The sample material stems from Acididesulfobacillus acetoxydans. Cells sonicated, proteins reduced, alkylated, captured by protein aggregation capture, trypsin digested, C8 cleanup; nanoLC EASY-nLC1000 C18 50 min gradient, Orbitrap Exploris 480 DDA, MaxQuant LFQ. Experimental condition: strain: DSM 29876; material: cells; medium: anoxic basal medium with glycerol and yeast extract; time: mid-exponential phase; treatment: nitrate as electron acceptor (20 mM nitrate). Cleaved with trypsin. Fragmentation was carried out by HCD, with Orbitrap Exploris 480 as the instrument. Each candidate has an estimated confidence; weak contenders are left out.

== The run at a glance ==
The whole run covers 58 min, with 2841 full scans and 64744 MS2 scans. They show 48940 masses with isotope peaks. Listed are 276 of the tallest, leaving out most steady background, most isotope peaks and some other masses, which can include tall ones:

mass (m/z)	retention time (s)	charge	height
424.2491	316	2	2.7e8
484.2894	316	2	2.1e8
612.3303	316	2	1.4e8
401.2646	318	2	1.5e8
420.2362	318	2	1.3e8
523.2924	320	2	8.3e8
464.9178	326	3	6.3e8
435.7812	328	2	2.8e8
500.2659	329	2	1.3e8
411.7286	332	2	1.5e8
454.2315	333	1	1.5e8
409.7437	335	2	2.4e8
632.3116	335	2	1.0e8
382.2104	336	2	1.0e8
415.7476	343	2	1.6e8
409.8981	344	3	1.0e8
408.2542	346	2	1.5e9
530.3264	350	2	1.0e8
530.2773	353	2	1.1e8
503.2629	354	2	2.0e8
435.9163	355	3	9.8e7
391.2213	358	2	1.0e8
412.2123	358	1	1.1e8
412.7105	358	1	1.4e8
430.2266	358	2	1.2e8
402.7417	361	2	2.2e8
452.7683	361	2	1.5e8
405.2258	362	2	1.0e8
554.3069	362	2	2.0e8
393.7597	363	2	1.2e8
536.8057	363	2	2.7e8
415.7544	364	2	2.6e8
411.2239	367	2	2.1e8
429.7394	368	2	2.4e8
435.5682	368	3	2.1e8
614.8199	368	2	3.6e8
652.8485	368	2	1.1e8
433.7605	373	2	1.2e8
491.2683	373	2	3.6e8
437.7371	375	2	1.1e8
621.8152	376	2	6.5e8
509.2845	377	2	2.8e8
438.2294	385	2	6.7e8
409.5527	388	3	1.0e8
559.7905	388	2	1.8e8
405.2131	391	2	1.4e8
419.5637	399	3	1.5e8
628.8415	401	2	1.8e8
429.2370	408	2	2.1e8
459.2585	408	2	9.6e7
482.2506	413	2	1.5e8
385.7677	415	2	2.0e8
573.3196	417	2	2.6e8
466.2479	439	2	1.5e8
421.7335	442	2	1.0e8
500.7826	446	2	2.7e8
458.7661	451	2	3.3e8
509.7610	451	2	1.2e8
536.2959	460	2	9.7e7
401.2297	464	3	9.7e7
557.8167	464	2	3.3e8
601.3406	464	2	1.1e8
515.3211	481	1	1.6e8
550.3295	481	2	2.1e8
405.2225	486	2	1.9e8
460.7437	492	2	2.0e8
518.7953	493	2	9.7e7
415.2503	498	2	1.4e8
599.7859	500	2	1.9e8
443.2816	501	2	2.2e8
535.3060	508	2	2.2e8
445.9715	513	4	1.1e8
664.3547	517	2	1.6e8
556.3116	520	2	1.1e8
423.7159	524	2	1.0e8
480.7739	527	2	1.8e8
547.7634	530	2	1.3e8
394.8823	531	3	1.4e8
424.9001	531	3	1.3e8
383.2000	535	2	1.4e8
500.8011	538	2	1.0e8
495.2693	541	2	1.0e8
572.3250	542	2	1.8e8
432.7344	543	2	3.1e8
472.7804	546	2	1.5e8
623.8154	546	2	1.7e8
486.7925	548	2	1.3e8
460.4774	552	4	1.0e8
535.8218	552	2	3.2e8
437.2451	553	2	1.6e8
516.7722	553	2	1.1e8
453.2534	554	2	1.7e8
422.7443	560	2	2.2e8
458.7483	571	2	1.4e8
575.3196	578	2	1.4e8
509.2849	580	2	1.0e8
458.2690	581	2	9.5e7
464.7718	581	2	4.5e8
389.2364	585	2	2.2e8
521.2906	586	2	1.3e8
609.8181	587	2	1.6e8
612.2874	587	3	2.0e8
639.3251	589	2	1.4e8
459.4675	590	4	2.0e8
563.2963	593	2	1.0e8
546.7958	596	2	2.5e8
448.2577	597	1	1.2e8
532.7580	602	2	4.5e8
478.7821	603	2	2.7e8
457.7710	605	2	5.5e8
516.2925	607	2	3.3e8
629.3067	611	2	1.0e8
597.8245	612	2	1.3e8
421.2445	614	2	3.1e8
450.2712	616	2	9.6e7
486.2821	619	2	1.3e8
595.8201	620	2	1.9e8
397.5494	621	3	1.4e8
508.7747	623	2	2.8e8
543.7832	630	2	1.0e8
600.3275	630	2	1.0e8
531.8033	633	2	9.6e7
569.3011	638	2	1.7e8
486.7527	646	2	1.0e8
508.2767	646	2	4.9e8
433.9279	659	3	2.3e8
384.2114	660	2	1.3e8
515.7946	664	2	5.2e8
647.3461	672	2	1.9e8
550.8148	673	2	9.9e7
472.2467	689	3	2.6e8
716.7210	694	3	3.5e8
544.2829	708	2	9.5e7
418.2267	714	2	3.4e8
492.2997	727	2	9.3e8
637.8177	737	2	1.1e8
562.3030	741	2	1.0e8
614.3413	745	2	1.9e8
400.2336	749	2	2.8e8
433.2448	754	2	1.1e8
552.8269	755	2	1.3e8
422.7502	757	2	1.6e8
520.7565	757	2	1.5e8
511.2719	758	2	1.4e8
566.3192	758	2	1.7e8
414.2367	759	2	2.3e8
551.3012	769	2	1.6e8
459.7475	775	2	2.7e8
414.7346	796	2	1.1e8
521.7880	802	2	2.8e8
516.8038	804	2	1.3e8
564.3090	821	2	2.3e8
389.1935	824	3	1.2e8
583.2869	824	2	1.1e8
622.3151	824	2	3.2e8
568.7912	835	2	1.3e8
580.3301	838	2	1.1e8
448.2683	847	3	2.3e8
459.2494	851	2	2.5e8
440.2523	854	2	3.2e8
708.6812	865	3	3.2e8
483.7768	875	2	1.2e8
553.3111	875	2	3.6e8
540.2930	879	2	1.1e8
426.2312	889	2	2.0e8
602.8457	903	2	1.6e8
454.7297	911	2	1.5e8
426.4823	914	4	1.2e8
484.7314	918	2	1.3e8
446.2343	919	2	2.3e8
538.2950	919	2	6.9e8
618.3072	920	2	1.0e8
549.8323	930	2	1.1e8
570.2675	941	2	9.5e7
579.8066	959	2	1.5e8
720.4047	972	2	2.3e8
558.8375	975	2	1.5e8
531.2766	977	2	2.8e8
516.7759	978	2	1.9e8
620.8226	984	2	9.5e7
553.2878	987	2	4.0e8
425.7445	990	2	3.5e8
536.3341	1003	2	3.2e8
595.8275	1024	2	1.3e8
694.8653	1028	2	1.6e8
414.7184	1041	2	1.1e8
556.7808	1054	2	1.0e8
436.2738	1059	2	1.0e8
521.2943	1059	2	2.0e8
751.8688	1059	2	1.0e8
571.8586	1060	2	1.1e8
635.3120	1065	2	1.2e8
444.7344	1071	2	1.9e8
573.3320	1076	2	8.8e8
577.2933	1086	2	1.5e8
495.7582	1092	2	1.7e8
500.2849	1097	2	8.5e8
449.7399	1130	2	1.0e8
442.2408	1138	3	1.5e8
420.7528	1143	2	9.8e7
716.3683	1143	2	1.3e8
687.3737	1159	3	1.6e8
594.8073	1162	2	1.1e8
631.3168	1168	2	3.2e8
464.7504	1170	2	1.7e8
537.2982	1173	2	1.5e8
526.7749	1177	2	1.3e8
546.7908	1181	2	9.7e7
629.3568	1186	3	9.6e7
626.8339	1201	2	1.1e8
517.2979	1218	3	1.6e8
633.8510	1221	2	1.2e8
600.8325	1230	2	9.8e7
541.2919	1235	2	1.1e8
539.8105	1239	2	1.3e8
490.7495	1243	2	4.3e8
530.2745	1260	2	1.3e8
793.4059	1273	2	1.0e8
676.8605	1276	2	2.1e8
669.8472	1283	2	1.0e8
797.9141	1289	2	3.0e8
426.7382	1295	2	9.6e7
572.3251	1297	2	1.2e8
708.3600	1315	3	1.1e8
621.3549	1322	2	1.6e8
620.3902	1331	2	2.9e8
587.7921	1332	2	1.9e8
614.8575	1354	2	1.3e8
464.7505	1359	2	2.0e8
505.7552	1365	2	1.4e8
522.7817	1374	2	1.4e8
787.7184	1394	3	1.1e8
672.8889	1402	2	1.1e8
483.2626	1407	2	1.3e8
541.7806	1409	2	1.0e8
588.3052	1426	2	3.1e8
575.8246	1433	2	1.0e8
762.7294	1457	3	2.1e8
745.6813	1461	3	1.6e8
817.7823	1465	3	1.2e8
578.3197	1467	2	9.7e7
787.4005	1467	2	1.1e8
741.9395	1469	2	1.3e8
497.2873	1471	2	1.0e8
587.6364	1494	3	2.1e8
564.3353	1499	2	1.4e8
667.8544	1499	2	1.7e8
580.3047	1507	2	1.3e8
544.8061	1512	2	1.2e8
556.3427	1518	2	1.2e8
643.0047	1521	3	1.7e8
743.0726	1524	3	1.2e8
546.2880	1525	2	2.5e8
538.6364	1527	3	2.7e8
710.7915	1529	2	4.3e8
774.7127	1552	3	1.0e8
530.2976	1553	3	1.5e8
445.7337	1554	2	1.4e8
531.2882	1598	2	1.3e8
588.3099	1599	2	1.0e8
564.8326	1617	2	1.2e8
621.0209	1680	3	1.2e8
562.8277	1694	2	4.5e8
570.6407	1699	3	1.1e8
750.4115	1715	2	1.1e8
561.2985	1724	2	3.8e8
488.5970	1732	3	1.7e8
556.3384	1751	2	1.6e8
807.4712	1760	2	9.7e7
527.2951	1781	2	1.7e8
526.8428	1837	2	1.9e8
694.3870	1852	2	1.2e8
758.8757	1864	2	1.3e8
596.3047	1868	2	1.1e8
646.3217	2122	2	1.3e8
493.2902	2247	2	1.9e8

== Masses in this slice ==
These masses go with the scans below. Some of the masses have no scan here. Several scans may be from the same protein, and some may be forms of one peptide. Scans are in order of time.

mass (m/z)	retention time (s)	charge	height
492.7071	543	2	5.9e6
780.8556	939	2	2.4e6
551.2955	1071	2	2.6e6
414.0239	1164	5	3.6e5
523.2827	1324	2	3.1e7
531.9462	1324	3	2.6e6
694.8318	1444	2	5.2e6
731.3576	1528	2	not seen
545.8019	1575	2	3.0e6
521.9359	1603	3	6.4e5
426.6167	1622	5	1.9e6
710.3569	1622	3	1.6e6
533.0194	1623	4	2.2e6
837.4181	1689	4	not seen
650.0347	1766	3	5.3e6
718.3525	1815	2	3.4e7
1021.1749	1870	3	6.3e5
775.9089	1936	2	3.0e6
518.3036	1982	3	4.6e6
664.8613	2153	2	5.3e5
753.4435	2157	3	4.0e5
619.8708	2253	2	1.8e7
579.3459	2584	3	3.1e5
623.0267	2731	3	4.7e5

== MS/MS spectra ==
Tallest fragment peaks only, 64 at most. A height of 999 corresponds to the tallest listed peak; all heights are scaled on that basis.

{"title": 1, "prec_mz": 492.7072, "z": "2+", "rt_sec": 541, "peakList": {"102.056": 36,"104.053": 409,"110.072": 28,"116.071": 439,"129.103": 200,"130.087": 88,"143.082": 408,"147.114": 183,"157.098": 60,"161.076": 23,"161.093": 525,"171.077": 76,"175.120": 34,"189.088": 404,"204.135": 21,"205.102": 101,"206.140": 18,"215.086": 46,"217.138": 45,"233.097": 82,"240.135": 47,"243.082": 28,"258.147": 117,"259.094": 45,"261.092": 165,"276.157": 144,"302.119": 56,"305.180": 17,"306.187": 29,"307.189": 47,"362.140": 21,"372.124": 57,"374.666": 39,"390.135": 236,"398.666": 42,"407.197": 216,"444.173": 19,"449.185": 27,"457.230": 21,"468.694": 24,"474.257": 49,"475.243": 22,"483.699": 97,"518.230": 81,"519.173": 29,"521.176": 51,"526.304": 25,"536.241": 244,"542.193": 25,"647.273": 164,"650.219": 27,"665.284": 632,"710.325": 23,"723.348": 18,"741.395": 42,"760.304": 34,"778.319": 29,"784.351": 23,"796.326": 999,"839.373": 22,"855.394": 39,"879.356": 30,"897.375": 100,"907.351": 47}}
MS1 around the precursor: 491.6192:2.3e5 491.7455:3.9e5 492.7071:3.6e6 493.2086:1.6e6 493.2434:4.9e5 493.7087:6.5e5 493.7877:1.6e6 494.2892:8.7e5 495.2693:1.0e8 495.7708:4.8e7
Matched peaks:
m/z 147.114: y1
m/z 276.157: y2
m/z 407.197: y3
m/z 536.241: y4
m/z 665.284: y5
m/z 796.326: y6
m/z 398.666: y6^2
m/z 897.375: y7
m/z 189.088: b2
m/z 129.103: y1-H2O
m/z 130.087: y1-NH3
m/z 258.147: y2-H2O
m/z 518.230: y4-H2O
m/z 647.273: y5-H2O
m/z 778.319: y6-H2O
m/z 879.356: y7-H2O
m/z 171.077: b2-H2O
m/z 302.119: b3-H2O
m/z 161.093: a2
m/z 483.699: prec-H2O^2
m/z 205.102: internal TM-CO
m/z 215.086: internal TM-H2O
m/z 233.097: internal TM
m/z 243.082: internal ME-H2O
m/z 259.094: internal EE
m/z 261.092: internal ME
m/z 362.140: internal TME
m/z 372.124: internal MEE-H2O
m/z 390.135: internal MEE
m/z 521.176: internal MEEM
m/z 102.056: imm E
m/z 104.053: imm M
ID: STMEEMEK - 0.99
From: Arginine--tRNA ligase (argS, A0A8S0W6D8)

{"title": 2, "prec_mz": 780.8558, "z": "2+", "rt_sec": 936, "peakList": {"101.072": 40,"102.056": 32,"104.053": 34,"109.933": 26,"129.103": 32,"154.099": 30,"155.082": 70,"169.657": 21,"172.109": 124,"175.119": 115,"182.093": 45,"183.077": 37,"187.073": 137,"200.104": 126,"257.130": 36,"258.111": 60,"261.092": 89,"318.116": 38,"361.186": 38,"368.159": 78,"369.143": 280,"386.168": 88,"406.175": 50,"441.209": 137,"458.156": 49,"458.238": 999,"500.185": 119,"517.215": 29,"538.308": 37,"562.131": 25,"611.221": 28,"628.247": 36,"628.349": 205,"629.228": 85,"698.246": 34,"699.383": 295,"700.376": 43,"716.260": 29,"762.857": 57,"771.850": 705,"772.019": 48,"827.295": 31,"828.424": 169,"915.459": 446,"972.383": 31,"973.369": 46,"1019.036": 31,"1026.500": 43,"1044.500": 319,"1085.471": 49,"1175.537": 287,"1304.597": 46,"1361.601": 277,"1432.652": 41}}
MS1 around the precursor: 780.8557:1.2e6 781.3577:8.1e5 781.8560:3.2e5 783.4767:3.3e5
Matched peaks:
m/z 175.119: y1
m/z 361.186: y3
m/z 458.238: y4
m/z 628.349: y6
m/z 699.383: y7
m/z 828.424: y8
m/z 915.459: y9
m/z 1044.500: y10
m/z 1175.537: y11
m/z 1304.597: y12
m/z 1361.601: y13
m/z 1432.652: y14
m/z 200.104: b2
m/z 386.168: b4
m/z 517.215: b5
m/z 441.209: y4-NH3
m/z 1026.500: y10-H2O
m/z 182.093: b2-H2O
m/z 183.077: b2-NH3
m/z 368.159: b4-H2O
m/z 369.143: b4-NH3
m/z 500.185: b5-NH3
m/z 628.247: b6-H2O
m/z 629.228: b6-NH3
m/z 716.260: b7-NH3
m/z 972.383: b10-H2O
m/z 973.369: b10-NH3
m/z 1085.471: b11-H2O
m/z 101.072: a1
m/z 172.109: a2
m/z 771.850: prec-H2O^2
m/z 155.082: internal PG
m/z 187.073: internal GE
m/z 258.111: internal AGE
m/z 261.092: internal EM
m/z 318.116: internal GEM
m/z 102.056: imm E
m/z 104.053: imm M
ID: QAGEMESEAGIPGER - 0.99
From: Arginine--tRNA ligase (argS, A0A8S0W6D8)

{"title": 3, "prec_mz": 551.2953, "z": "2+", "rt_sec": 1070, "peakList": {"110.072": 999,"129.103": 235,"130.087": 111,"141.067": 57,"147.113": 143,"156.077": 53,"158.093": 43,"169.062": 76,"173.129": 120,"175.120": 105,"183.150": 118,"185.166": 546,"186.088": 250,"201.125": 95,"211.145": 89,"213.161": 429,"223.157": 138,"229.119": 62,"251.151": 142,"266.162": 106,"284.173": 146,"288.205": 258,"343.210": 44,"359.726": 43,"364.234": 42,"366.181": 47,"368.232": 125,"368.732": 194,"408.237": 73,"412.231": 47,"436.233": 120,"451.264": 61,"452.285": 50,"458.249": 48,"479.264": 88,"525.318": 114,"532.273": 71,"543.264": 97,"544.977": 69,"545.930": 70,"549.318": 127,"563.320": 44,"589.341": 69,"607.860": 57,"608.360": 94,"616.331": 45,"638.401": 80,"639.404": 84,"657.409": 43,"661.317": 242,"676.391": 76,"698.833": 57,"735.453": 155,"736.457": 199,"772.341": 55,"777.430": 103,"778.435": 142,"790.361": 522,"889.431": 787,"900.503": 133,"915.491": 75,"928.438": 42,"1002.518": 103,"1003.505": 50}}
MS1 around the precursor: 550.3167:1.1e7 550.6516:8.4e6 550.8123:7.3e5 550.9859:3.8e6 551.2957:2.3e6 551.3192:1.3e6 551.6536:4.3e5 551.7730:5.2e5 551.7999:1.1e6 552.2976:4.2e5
Matched peaks:
m/z 175.120: y1
m/z 288.205: y2
m/z 532.273: y4
m/z 661.317: y5
m/z 790.361: y6
m/z 889.431: y7
m/z 1002.518: y8
m/z 213.161: b2
m/z 158.093: y1-NH3
m/z 185.166: a2
ID: VLVEEEDLR - 0.99
From: Arginine--tRNA ligase (argS, A0A8S0W6D8)
Likely interfering peptide: ANLHILDHPLIQHK, 3+, precursor 550.32. Ions: y1 147.113, b2 186.088, y2 284.173, y3 412.231, b4 436.233, y4 525.318, b5 549.318, y5 638.401, y6 735.453, b7 777.430

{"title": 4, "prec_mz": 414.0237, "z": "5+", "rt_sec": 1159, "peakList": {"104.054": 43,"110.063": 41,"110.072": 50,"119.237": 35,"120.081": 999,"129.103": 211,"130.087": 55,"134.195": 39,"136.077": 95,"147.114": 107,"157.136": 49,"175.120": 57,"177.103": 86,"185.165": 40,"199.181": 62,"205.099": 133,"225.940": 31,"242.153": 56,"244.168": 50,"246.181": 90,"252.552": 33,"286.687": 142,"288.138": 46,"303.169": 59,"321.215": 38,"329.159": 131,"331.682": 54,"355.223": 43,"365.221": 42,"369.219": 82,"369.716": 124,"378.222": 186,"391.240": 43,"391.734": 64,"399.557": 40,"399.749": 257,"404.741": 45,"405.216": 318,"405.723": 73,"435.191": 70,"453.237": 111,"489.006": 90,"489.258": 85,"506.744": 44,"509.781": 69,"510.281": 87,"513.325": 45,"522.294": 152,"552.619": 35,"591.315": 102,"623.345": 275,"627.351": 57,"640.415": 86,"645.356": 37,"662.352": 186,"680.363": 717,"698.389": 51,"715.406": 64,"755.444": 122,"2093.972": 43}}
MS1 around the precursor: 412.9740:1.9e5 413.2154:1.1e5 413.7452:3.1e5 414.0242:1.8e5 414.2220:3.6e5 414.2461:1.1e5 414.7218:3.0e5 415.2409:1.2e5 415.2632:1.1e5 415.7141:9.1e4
Matched peaks:
m/z 175.120: y1
m/z 286.687: y5^2
m/z 453.237: y8^2
m/z 509.781: y9^2
m/z 591.315: y10^2
m/z 199.181: a2
m/z 104.054: imm M
m/z 136.077: imm Y
m/z 510.281: y9^2 iso1
ID: LIDRDGSKYLSMDAGLRR - 0.90
From: Arginine--tRNA ligase (argS, A0A8S0W6D8)

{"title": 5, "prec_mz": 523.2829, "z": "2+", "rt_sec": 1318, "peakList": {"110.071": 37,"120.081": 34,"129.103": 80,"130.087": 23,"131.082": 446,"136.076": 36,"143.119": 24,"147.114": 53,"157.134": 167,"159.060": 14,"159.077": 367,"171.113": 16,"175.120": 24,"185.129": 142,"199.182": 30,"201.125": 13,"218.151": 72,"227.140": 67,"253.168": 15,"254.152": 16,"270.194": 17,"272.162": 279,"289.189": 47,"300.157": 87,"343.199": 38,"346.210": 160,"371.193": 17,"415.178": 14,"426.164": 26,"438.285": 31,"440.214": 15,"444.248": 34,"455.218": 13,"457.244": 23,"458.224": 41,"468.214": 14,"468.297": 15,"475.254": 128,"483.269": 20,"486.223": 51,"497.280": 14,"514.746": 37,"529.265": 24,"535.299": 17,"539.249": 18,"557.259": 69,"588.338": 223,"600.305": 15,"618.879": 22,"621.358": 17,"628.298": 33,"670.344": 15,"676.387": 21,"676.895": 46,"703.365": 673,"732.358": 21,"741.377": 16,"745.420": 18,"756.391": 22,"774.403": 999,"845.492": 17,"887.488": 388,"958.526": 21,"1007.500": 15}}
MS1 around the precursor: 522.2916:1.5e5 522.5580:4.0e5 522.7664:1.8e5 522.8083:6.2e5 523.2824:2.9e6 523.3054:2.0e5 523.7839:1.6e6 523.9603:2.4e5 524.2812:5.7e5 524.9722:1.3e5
Matched peaks:
m/z 147.114: y1
m/z 218.151: y2
m/z 289.189: y3
m/z 346.210: y4
m/z 475.254: y5
m/z 588.338: y6
m/z 703.365: y7
m/z 774.403: y8
m/z 887.488: y9
m/z 444.248: y9^2
m/z 958.526: y10
m/z 159.077: b2
m/z 272.162: b3
m/z 343.199: b4
m/z 458.224: b5
m/z 129.103: y1-H2O
m/z 130.087: y1-NH3
m/z 201.125: y2-NH3
m/z 457.244: y5-H2O
m/z 756.391: y8-H2O
m/z 254.152: b3-H2O
m/z 440.214: b5-H2O
m/z 131.082: a2
m/z 157.134: internal AL-CO
m/z 185.129: internal AL
m/z 300.157: internal LAD
m/z 371.193: internal ALAD
ID: SALADLEGAAK - 0.99
From: Methylmalonyl-CoA mutase (DEACI_1922, A0A8S0W337)

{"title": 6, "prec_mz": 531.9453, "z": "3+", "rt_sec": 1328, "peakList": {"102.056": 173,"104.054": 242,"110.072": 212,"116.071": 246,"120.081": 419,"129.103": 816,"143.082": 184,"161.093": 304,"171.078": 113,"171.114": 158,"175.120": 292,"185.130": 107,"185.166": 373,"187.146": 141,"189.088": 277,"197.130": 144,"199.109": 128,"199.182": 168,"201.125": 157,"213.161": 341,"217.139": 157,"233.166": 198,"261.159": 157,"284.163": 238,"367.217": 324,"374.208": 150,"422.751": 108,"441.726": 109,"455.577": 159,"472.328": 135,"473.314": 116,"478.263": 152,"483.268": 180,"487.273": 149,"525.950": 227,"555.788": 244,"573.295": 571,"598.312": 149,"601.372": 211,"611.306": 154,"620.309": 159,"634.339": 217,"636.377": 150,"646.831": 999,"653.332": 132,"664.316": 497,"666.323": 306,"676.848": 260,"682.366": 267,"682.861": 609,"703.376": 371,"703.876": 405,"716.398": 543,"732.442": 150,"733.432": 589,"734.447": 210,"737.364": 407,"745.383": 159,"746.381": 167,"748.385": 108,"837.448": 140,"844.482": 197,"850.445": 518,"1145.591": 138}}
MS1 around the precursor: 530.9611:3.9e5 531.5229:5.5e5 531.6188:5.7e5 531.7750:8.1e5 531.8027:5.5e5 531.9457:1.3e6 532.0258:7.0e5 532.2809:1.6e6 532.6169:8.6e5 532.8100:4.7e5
Matched peaks:
m/z 175.120: y1
m/z 472.328: y4
m/z 601.372: y5
m/z 716.398: y6
m/z 844.482: y7
m/z 422.751: y7^2
m/z 487.273: y8^2
m/z 1145.591: y10
m/z 573.295: y10^2
m/z 646.831: y11^2
m/z 703.376: y12^2
m/z 189.088: b2
m/z 478.263: y8-H2O^2
m/z 745.383: y13-NH3^2
m/z 171.078: b2-H2O
m/z 284.163: b3-H2O
m/z 161.093: a2
m/z 525.950: prec-H2O^3
m/z 102.056: imm E
m/z 120.081: imm F
m/z 703.876: y12^2 iso1
ID: STLFGDEKDEVVVR - 0.99
From: Arginine--tRNA ligase (argS, A0A8S0W6D8)

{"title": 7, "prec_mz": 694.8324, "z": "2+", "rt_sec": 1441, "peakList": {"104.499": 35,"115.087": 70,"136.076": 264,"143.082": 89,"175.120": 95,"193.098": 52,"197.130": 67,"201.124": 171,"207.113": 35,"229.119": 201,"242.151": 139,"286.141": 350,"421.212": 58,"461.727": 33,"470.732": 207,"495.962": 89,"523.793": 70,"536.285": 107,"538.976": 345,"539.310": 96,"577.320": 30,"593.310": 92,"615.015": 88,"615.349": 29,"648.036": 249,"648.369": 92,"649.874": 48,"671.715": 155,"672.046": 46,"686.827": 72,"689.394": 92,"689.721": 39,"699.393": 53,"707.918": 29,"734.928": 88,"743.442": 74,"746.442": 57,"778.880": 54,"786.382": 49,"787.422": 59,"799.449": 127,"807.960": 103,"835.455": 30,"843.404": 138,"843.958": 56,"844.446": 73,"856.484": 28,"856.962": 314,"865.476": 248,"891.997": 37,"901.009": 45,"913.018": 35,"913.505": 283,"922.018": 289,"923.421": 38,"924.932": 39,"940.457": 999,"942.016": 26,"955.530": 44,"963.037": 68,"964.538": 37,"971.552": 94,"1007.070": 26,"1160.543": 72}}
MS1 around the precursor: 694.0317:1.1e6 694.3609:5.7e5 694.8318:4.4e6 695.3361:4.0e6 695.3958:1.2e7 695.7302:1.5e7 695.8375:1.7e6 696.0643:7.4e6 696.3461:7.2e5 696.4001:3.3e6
Matched peaks:
m/z 175.120: y1
m/z 536.285: y4
m/z 786.382: y6
m/z 843.404: y7
m/z 940.457: y8
m/z 470.732: y8^2
m/z 1160.543: y10
m/z 229.119: b2
m/z 286.141: b3
m/z 923.421: y8-NH3
m/z 461.727: y8-H2O^2
m/z 201.124: a2
m/z 136.076: imm Y
ID: DLGYPGSYPYTR - 0.99
From: Methylmalonyl-CoA mutase (DEACI_1922, A0A8S0W337)

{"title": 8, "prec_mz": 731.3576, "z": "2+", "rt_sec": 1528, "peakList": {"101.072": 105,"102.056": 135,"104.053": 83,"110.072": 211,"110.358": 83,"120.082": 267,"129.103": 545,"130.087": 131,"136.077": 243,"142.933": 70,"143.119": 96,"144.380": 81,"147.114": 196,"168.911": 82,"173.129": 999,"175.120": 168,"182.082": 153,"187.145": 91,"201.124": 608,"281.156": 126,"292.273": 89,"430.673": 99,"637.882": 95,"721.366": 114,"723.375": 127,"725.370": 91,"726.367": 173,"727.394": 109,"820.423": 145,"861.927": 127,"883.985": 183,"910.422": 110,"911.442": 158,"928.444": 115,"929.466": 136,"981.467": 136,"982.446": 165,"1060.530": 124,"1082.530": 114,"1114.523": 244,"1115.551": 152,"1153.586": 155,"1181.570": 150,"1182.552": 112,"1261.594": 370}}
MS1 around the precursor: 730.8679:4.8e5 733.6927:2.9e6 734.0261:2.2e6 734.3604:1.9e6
Matched peaks:
m/z 182.082: y1
m/z 281.156: y2
m/z 928.444: y7
m/z 1114.523: y9
m/z 1261.594: y10
m/z 201.124: b2
m/z 982.446: b8
m/z 1181.570: b10
m/z 911.442: y7-NH3
m/z 173.129: a2
m/z 101.072: imm Q
m/z 102.056: imm E
m/z 120.082: imm F
m/z 136.077: imm Y
ID: TVFGEYREQAVY - 0.99
From: Methylmalonyl-CoA mutase (DEACI_1922, A0A8S0W337)

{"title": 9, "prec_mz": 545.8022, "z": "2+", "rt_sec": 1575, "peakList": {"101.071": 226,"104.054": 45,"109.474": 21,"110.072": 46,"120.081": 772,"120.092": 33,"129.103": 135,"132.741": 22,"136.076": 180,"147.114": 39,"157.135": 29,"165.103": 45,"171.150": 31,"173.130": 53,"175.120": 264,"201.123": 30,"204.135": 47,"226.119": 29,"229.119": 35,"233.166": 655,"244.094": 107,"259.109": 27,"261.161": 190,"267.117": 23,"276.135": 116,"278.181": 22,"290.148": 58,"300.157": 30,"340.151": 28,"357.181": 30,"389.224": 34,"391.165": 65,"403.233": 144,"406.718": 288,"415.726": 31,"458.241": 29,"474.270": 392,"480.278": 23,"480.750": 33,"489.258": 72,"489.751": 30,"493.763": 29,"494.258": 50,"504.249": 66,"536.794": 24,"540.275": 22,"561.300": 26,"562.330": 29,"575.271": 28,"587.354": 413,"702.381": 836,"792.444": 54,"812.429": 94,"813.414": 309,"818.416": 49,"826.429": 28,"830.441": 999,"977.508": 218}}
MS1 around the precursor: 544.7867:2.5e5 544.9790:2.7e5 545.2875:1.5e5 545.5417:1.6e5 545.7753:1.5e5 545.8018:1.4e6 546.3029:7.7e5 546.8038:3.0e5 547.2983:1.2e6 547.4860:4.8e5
Matched peaks:
m/z 175.120: y1
m/z 290.148: y2
m/z 403.233: y3
m/z 474.270: y4
m/z 587.354: y5
m/z 702.381: y6
m/z 830.441: y7
m/z 415.726: y7^2
m/z 977.508: y8
m/z 489.258: y8^2
m/z 261.161: b2
m/z 389.224: b3
m/z 504.249: b4
m/z 812.429: y7-H2O
m/z 813.414: y7-NH3
m/z 406.718: y7-H2O^2
m/z 480.750: y8-NH3^2
m/z 233.166: a2
m/z 536.794: prec-H2O^2
m/z 201.123: internal DI-CO
m/z 229.119: internal DI
m/z 244.094: internal QD
m/z 276.135: internal FQ
m/z 300.157: internal DIA
m/z 357.181: internal QDI
m/z 391.165: internal FQD
m/z 101.071: imm Q
m/z 120.081: imm F
ID: LFQDIALDR - 0.99
From: Methylmalonyl-CoA mutase (DEACI_1922, A0A8S0W337)

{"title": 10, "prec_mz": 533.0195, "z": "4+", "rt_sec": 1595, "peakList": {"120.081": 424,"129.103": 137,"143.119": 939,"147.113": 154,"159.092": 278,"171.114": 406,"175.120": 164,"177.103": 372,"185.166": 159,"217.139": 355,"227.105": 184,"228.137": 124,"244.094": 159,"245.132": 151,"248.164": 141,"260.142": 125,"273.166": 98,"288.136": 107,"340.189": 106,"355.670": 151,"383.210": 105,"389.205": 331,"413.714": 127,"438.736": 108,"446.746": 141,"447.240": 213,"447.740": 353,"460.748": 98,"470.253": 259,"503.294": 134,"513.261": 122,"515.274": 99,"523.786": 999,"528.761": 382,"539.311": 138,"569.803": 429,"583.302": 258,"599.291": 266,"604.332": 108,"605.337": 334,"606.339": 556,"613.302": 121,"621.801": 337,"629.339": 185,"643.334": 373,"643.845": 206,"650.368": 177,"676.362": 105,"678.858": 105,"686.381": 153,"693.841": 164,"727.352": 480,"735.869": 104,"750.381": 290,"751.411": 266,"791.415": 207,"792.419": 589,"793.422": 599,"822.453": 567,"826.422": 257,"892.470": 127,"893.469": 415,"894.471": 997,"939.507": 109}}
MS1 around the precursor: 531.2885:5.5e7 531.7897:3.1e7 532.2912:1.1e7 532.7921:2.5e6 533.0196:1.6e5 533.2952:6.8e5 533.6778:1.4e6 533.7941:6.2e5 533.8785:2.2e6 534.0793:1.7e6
Matched peaks:
m/z 175.120: y1
m/z 539.311: y5
m/z 676.362: y6
m/z 528.761: y10^2
m/z 621.801: y11^2
m/z 727.352: b13^2
m/z 177.103: a2
m/z 120.081: imm F
m/z 159.092: imm W
ID: GFDQVINIWGADHHGHVAR - 0.90
From: Arginine--tRNA ligase (argS, A0A8S0W6D8)
Likely interfering peptide: IGAGHLHPHFAFVDPELVQESHAR, 5+, precursor 533.68. Ions: b2 171.114, y4 470.253, y5 599.291, b7 686.381, y7 826.422, y8 939.507

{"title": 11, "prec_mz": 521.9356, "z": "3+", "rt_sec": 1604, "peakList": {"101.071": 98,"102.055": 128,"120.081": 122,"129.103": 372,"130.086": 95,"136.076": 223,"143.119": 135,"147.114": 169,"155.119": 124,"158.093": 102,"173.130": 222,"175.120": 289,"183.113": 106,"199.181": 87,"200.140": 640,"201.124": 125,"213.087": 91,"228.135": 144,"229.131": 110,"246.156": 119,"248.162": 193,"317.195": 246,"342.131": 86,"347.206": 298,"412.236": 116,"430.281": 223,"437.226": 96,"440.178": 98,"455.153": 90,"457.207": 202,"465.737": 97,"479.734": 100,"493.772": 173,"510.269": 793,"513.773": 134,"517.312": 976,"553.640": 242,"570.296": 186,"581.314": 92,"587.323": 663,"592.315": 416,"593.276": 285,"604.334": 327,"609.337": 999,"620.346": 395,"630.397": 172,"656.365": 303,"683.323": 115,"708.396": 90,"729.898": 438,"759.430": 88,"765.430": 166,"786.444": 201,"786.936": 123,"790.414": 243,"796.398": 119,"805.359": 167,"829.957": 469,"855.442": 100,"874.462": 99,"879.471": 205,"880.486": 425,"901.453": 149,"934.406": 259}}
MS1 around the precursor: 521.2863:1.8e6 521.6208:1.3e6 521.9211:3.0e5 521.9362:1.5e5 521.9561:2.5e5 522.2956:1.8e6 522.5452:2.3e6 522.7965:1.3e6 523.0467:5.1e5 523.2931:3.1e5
Matched peaks:
m/z 175.120: y1
m/z 246.156: y2
m/z 317.195: y3
m/z 430.281: y4
m/z 517.312: y5
m/z 630.397: y6
m/z 759.430: y7
m/z 874.462: y8
m/z 593.276: b5
m/z 805.359: b7
m/z 934.406: b8
m/z 158.093: y1-NH3
m/z 229.131: y2-NH3
m/z 342.131: internal PDE
m/z 102.055: imm E
m/z 120.081: imm F
ID: KMADFPDEISLAAR - 0.99
From: Arginine--tRNA ligase (argS, A0A8S0W6D8)
Likely interfering peptide: AGDNVLINGVVYTAR, 3+, precursor 521.29. Ions: y3 347.206, b5 457.207, y4 510.269, y5 609.337, y7 765.430, y8 879.471

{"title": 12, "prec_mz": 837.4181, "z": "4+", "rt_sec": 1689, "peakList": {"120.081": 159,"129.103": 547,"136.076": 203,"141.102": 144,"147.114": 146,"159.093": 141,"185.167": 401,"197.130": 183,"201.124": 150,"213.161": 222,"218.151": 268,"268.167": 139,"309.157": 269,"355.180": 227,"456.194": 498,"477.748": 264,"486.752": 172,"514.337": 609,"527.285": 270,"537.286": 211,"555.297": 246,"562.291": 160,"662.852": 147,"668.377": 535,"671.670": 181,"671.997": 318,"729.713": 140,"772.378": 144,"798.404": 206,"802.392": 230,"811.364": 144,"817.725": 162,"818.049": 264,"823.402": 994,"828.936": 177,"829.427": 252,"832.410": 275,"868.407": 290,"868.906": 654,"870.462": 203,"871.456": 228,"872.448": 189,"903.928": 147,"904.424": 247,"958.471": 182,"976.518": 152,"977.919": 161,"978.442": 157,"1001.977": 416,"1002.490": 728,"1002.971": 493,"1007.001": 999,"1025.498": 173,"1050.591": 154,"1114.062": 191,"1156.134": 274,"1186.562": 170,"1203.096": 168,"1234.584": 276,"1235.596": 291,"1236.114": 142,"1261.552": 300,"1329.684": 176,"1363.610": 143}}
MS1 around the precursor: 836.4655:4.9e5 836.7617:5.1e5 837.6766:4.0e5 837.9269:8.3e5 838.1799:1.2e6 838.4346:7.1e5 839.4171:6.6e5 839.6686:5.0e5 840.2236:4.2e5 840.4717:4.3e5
Matched peaks:
m/z 811.364: y7
m/z 1261.552: y11
m/z 868.407: y15^2
m/z 903.928: y16^2
m/z 1001.977: y18^2
m/z 772.378: b6
m/z 871.456: b7
m/z 486.752: b8^2
m/z 477.748: b8-H2O^2
m/z 527.285: b9-H2O^2
m/z 120.081: imm F
m/z 136.076: imm Y
m/z 904.424: y16^2 iso1
ID: ERQNPFVTVSSVPVAPLYTPEHSAGTDYER - 0.90
From: Methylmalonyl-CoA mutase (DEACI_1922, A0A8S0W337)

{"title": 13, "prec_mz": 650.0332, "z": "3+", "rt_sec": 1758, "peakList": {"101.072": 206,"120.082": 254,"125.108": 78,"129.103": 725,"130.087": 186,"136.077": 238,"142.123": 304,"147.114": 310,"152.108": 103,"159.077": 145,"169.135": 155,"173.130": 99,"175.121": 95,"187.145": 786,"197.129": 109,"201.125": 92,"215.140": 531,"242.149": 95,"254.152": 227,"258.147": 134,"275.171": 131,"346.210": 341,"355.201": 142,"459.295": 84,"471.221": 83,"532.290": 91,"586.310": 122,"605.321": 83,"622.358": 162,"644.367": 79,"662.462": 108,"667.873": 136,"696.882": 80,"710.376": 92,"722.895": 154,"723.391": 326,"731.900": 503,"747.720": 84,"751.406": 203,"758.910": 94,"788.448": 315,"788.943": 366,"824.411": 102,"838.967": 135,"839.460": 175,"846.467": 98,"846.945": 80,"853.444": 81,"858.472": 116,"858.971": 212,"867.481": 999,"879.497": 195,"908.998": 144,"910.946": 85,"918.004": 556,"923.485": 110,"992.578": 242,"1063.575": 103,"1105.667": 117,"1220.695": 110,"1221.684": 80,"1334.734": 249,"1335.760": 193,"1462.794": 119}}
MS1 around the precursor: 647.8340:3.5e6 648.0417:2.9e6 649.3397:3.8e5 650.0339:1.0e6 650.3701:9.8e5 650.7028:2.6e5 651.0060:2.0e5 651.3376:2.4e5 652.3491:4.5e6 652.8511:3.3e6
Matched peaks:
m/z 147.114: y1
m/z 275.171: y2
m/z 346.210: y3
m/z 459.295: y4
m/z 622.358: y5
m/z 751.406: y6
m/z 879.497: y7
m/z 992.578: y8
m/z 1105.667: y9
m/z 1220.695: y10
m/z 1334.734: y11
m/z 667.873: y11^2
m/z 1462.794: y12
m/z 731.900: y12^2
m/z 788.448: y13^2
m/z 838.967: y14^2
m/z 867.481: y15^2
m/z 918.004: y16^2
m/z 215.140: b2
m/z 129.103: y1-H2O
m/z 130.087: y1-NH3
m/z 258.147: y2-NH3
m/z 722.895: y12-H2O^2
m/z 723.391: y12-NH3^2
m/z 858.472: y15-H2O^2
m/z 858.971: y15-NH3^2
m/z 908.998: y16-H2O^2
m/z 197.129: b2-H2O
m/z 254.152: b3-H2O
m/z 355.201: b4-H2O
m/z 187.145: a2
m/z 159.077: internal TG
m/z 242.149: internal IQ
m/z 471.221: internal IQND
m/z 101.072: imm Q
m/z 136.077: imm Y
m/z 788.943: y13^2 iso1
ID: LTGTIQNDILKEYIAQK - 0.99
From: Methylmalonyl-CoA mutase (DEACI_1922, A0A8S0W337)

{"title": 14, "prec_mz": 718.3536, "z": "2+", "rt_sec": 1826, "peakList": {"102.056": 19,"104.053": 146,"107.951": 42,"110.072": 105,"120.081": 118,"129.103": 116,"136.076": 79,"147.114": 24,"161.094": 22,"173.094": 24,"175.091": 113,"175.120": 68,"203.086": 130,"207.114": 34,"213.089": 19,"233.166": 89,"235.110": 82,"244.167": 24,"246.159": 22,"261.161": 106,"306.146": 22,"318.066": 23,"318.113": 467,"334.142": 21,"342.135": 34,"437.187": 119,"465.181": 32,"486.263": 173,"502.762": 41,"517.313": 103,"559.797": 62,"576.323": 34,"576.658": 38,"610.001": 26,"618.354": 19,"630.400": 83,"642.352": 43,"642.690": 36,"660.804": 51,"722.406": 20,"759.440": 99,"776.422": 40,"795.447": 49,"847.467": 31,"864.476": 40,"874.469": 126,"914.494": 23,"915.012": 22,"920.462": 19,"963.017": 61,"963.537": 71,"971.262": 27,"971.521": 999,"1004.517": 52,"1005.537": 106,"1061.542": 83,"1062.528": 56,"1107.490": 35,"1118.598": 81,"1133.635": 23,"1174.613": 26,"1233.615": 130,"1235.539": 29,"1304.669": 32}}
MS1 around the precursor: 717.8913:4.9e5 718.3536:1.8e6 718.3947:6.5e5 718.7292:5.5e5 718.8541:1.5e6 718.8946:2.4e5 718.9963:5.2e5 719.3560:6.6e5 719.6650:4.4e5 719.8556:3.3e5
Against scan 11, the neutral mass is about 128.09 Da lighter. The peaks in common include scan 11's y1, y2, y5, y6, y7 and y8. Shifted by that mass: that scan's b5 to 465.181 (b4 here).
Matched peaks:
m/z 175.120: y1
m/z 246.159: y2
m/z 517.313: y5
m/z 630.400: y6
m/z 759.440: y7
m/z 874.469: y8
m/z 971.521: y9
m/z 486.263: y9^2
m/z 1118.598: y10
m/z 559.797: y10^2
m/z 1233.615: y11
m/z 1304.669: y12
m/z 203.086: b2
m/z 318.113: b3
m/z 465.181: b4
m/z 175.091: a2
m/z 437.187: a4
m/z 213.089: internal PD
m/z 334.142: internal ADF
m/z 102.056: imm E
m/z 104.053: imm M
m/z 120.081: imm F
ID: MADFPDEISLAAR - 0.99
From: Arginine--tRNA ligase (argS, A0A8S0W6D8)
Likely interfering peptide: LFIGPMSASELAAK, 2+, precursor 717.89. Ions: y1 147.114, b2 261.161, y6 618.354, y8 776.422, y10 1004.517, y11 1061.542, y12 1174.613

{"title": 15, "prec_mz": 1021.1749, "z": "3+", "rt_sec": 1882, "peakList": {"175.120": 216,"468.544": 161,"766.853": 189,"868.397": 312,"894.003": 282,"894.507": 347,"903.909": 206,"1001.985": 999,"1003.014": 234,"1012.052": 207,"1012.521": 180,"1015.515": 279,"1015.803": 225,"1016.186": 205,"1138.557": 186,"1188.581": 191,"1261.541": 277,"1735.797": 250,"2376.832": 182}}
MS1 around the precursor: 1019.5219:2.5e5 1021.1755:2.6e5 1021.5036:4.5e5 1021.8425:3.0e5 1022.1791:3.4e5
Relative to scan 12, this peptide measures about 285.14 Da lighter. The peaks in common include that scan's y11, y15^2, y16^2 and y18^2.
Matched peaks:
m/z 175.120: y1
m/z 1261.541: y11
m/z 1735.797: y15
m/z 868.397: y15^2
m/z 903.909: y16^2
m/z 1001.985: y18^2
m/z 1138.557: y21^2
ID: QNPFVTVSSVPVAPLYTPEHSAGTDYER - 0.60
From: Methylmalonyl-CoA mutase (DEACI_1922, A0A8S0W337), if the peptide is right

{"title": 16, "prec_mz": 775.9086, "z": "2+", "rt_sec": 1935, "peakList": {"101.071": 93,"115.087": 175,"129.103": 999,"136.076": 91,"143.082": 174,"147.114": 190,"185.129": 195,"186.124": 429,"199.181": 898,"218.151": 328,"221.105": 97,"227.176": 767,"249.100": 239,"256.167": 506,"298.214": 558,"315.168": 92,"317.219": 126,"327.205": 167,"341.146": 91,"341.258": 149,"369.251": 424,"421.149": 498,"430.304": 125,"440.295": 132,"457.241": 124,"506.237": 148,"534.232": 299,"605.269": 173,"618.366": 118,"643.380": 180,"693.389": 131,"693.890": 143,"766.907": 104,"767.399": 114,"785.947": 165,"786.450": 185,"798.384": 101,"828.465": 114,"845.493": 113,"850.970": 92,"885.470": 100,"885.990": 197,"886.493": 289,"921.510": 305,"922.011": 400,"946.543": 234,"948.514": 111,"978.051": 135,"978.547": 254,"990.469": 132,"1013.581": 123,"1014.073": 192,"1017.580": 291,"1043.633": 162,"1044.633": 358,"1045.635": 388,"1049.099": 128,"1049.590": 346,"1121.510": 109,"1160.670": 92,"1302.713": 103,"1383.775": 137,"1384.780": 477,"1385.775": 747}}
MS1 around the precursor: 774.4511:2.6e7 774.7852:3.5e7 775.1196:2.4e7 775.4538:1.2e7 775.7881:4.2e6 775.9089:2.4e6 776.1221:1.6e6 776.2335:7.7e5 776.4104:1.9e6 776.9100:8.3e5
Matched peaks:
m/z 147.114: y1
m/z 218.151: y2
m/z 430.304: y4
m/z 618.366: y6
m/z 845.493: y8
m/z 946.543: y9
m/z 1017.580: y10
m/z 1302.713: y13
m/z 249.100: b2
m/z 421.149: b4
m/z 534.232: b5
m/z 605.269: b6
m/z 990.469: b10
m/z 1121.510: b11
m/z 129.103: y1-H2O
m/z 828.465: y8-NH3
m/z 221.105: a2
m/z 506.237: a5
m/z 766.907: prec-H2O^2
m/z 767.399: prec-NH3^2
m/z 101.071: imm Q
ID: [Gln->pyro-Glu]-QHGDLATNLGMVLAK - 0.98
From: Arginine--tRNA ligase (argS, A0A8S0W6D8)
Likely interfering peptide: LLAALAAEGKPQDPLFQQIVAK, 3+, precursor 774.45. Ions: b2 227.176, b3 298.214, y3 317.219, b4 369.251, y9 1043.633, y12 1383.775

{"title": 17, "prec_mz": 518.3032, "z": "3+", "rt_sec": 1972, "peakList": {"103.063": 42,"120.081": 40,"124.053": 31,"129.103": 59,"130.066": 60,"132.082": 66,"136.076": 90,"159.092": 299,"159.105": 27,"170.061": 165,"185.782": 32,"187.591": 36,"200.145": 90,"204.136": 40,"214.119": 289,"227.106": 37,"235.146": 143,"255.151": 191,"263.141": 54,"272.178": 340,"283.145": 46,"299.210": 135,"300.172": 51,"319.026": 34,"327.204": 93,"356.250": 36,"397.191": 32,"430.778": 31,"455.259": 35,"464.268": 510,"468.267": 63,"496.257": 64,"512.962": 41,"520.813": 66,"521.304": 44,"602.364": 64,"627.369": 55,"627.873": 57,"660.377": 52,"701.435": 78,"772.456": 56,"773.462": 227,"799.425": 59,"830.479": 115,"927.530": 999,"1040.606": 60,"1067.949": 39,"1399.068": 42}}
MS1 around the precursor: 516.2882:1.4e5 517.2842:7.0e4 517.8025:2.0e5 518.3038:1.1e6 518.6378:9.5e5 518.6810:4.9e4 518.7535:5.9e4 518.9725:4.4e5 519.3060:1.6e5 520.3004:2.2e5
Matched peaks:
m/z 204.136: y2
m/z 602.364: y5
m/z 701.435: y6
m/z 830.479: y7
m/z 927.530: y8
m/z 464.268: y8^2
m/z 1040.606: y9
m/z 520.813: y9^2
m/z 627.369: y12^2
m/z 300.172: b2
m/z 129.103: y1-H2O
m/z 455.259: y8-H2O^2
m/z 272.178: a2
m/z 214.119: internal GGV
m/z 227.106: internal PE
m/z 327.204: internal LGGV
m/z 159.092: imm W
m/z 627.873: y12^2 iso1
ID: WLGGVIPEVLREGK - 0.99
From: Arginine--tRNA ligase (argS, A0A8S0W6D8)

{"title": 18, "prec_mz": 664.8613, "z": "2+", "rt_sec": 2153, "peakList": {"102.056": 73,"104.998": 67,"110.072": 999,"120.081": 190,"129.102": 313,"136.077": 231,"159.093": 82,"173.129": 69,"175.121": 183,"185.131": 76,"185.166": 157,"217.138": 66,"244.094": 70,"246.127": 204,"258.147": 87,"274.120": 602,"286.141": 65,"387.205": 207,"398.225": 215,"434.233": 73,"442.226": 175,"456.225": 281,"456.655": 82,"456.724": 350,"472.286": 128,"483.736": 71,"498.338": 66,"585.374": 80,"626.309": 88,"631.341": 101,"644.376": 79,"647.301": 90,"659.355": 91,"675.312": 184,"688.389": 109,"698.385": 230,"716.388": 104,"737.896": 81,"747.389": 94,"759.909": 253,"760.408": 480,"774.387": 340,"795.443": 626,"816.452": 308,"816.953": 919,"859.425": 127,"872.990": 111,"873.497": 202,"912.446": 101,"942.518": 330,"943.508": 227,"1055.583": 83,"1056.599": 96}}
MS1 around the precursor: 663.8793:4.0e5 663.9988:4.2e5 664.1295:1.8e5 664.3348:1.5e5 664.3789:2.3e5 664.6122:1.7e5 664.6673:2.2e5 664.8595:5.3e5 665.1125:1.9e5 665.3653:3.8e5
Matched peaks:
m/z 175.121: y1
m/z 472.286: y4
m/z 698.385: y6
m/z 795.443: y7
m/z 398.225: y7^2
m/z 942.518: y8
m/z 1055.583: y9
m/z 274.120: b2
m/z 387.205: b3
m/z 246.127: a2
m/z 102.056: imm E
m/z 120.081: imm F
m/z 159.093: imm W
ID: SWIFPPEPSLR - 0.99
From: Methylmalonyl-CoA mutase (DEACI_1922, A0A8S0W337)

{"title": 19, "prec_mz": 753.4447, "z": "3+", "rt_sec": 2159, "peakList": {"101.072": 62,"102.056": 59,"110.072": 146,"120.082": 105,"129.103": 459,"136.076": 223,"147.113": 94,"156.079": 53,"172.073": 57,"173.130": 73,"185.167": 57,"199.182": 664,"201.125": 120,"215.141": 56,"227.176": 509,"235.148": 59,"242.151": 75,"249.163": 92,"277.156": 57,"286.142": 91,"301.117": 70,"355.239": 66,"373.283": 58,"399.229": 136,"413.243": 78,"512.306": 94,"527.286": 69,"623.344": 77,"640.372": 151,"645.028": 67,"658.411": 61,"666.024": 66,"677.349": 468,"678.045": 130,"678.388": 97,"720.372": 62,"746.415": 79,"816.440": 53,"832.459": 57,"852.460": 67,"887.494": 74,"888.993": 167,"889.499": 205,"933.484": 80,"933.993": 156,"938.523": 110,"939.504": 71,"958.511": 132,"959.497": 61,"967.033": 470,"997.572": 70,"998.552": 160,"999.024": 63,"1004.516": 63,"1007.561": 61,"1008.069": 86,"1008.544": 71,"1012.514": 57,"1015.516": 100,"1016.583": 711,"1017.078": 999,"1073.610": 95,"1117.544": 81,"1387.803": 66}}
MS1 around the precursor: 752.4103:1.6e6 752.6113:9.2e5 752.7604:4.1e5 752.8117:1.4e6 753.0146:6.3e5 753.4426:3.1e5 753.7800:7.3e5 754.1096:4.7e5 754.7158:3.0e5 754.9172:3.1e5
Matched peaks:
m/z 147.113: y1
m/z 373.283: y3
m/z 658.411: y6
m/z 888.993: y15^2
m/z 938.523: y16^2
m/z 967.033: y17^2
m/z 645.028: y17^3
m/z 1016.583: y18^2
m/z 227.176: b2
m/z 129.103: y1-H2O
m/z 958.511: y17-NH3^2
m/z 1007.561: y18-H2O^2
m/z 1008.069: y18-NH3^2
m/z 199.182: a2
m/z 286.142: internal GID
m/z 102.056: imm E
m/z 120.082: imm F
m/z 889.499: y15^2 iso1
m/z 1017.078: y18^2 iso1
ID: IIVGVNEFTKEEKLGIDLLK - 0.90
From: Methylmalonyl-CoA mutase (DEACI_1922, A0A8S0W337)

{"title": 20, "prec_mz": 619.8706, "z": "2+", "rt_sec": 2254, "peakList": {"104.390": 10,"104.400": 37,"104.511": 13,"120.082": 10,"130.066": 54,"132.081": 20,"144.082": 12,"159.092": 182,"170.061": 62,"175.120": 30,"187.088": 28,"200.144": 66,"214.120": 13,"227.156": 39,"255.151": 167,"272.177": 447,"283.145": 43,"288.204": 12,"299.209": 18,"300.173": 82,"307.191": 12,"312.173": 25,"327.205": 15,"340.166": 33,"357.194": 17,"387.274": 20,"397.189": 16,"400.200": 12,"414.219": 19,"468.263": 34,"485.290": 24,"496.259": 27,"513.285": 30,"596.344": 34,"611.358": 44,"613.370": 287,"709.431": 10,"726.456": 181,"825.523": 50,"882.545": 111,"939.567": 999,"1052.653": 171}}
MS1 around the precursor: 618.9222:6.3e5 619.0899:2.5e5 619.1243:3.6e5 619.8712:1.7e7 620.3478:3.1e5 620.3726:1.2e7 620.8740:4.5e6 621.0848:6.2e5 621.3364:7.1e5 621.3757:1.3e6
Compared with scan 17, this peptide measures about 314.16 Da lighter. Recurring here: scan 17's b2. Shifted by that mass, divided by the ion's charge: that scan's y5 to 288.204 (y2 here), y6 to 387.274 (y3 here), y8 to 613.370 (y5 here), y8^2 to 307.191 (y5^2 here), y9 to 726.456 (y6 here).
Matched peaks:
m/z 175.120: y1
m/z 288.204: y2
m/z 387.274: y3
m/z 613.370: y5
m/z 307.191: y5^2
m/z 726.456: y6
m/z 825.523: y7
m/z 882.545: y8
m/z 939.567: y9
m/z 1052.653: y10
m/z 300.173: b2
m/z 357.194: b3
m/z 414.219: b4
m/z 513.285: b5
m/z 596.344: y5-NH3
m/z 709.431: y6-NH3
m/z 272.177: a2
m/z 485.290: a5
m/z 611.358: prec-NH3^2
m/z 214.120: internal GGV
m/z 327.205: internal LGGV
m/z 159.092: imm W
ID: WLGGVIPEVLR - 0.99
From: Arginine--tRNA ligase (argS, A0A8S0W6D8)

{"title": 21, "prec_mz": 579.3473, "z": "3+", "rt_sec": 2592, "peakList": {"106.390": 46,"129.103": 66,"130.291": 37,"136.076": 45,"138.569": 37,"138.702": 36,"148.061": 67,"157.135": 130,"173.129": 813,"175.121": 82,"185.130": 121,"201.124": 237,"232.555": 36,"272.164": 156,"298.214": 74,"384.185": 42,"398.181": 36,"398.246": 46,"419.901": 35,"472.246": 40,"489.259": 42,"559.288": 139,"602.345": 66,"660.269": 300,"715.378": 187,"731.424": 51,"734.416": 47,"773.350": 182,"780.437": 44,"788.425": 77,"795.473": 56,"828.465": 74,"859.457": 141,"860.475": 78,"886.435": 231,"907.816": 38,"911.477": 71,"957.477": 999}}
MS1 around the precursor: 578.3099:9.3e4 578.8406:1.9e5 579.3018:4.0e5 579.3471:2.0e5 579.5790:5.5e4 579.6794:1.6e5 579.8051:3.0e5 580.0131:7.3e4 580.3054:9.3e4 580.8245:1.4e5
Matched peaks:
m/z 175.121: y1
m/z 472.246: y4
m/z 559.288: y5
m/z 715.378: y7
m/z 828.465: y8
m/z 795.473: b8
m/z 384.185: y3-NH3
ID: QVIANVLGILGVSAPER - 0.90
From: Arginine--tRNA ligase (argS, A0A8S0W6D8)
Likely interfering peptide: ALLAWLWQR, 2+, precursor 578.84. Ions: b2 185.130, b3 298.214, y3 489.259, y4 602.345, y5 788.425

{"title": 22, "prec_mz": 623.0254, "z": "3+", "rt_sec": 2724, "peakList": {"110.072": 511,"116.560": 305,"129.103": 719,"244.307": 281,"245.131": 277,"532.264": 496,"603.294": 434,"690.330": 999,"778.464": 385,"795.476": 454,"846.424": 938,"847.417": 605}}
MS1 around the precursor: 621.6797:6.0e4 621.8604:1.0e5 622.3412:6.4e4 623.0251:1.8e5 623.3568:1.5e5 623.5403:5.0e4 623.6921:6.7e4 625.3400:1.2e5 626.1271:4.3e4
Against scan 21, this peptide measures about 131.03 Da heavier. The peaks in common include scan 21's b8. Moved by the same mass: scan 21's y4 to 603.294 (y5 here), y5 to 690.330 (y6 here), y7 to 846.424 (y8 here).
Matched peaks:
m/z 532.264: y4
m/z 603.294: y5
m/z 690.330: y6
m/z 846.424: y8
m/z 795.476: b8
m/z 778.464: b8-NH3
ID: QVIANVLGILGVSAPERM - 0.90
From: Arginine--tRNA ligase (argS, A0A8S0W6D8)

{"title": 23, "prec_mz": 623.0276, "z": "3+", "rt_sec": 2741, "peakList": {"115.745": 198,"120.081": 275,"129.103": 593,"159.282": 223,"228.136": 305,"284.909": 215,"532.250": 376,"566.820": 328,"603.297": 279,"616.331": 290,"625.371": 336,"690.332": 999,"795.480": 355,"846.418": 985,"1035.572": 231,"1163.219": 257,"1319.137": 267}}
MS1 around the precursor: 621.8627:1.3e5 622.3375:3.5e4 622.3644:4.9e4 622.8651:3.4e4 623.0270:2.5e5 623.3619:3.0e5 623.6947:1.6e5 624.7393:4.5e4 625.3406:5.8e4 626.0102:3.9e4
The same precursor as scan 22 and at about the same time. The peaks in common include scan 22's b8, y5, y6 and y8.
Matched peaks:
m/z 603.297: y5
m/z 690.332: y6
m/z 846.418: y8
m/z 228.136: b2
m/z 625.371: b6
m/z 795.480: b8
ID: QVIANVLGILGVSAPERM - 0.90
From: Arginine--tRNA ligase (argS, A0A8S0W6D8)

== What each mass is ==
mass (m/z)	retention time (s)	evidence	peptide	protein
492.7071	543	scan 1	STMEEMEK	argS
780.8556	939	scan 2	QAGEMESEAGIPGER	argS
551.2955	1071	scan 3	VLVEEEDLR	argS
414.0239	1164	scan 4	LIDRDGSKYLSMDAGLRR	argS
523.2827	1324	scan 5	SALADLEGAAK	Methylmalonyl-CoA mutase (A0A8S0W337)
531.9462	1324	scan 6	STLFGDEKDEVVVR	argS
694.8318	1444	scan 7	DLGYPGSYPYTR	Methylmalonyl-CoA mutase (A0A8S0W337)
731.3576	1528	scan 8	TVFGEYREQAVY	Methylmalonyl-CoA mutase (A0A8S0W337)
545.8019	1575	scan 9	LFQDIALDR	Methylmalonyl-CoA mutase (A0A8S0W337)
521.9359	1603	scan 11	KMADFPDEISLAAR	argS
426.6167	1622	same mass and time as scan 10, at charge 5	GFDQVINIWGADHHGHVAR	argS
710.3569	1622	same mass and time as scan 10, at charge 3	GFDQVINIWGADHHGHVAR	argS
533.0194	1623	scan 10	GFDQVINIWGADHHGHVAR	argS
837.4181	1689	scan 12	ERQNPFVTVSSVPVAPLYTPEHSAGTDYER	Methylmalonyl-CoA mutase (A0A8S0W337)
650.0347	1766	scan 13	LTGTIQNDILKEYIAQK	Methylmalonyl-CoA mutase (A0A8S0W337)
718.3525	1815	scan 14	MADFPDEISLAAR	argS
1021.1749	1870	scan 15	QNPFVTVSSVPVAPLYTPEHSAGTDYER (uncertain)	Methylmalonyl-CoA mutase (A0A8S0W337), if the peptide is right
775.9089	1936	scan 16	[Gln->pyro-Glu]-QHGDLATNLGMVLAK	argS
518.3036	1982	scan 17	WLGGVIPEVLREGK	argS
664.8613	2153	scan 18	SWIFPPEPSLR	Methylmalonyl-CoA mutase (A0A8S0W337)
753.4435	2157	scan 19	IIVGVNEFTKEEKLGIDLLK	Methylmalonyl-CoA mutase (A0A8S0W337)
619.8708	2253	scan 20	WLGGVIPEVLR	argS
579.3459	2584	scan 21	QVIANVLGILGVSAPER	argS
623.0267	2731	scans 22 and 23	QVIANVLGILGVSAPERM	argS

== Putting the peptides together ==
- Scans 1, 2, 3, 4, 6, 10, 11, 14, 16, 17, 20, 21, 22 and 23: 13 peptides of Arginine--tRNA ligase (argS, A0A8S0W6D8). These scans cover residues 45-59, 102-115, 217-234, 277-284, 299-312, 334-352, 453-467, 484-497, 524-532 and 544-561 of its 561 residues.
- Scans 5, 7, 8, 9, 12, 13, 18 and 19: 8 peptides of Methylmalonyl-CoA mutase (DEACI_1922, A0A8S0W337). These scans cover residues 18-59, 139-147, 179-206, 451-470, 497-507 and 535-546 of its 546 residues. Scan 15 may belong here too.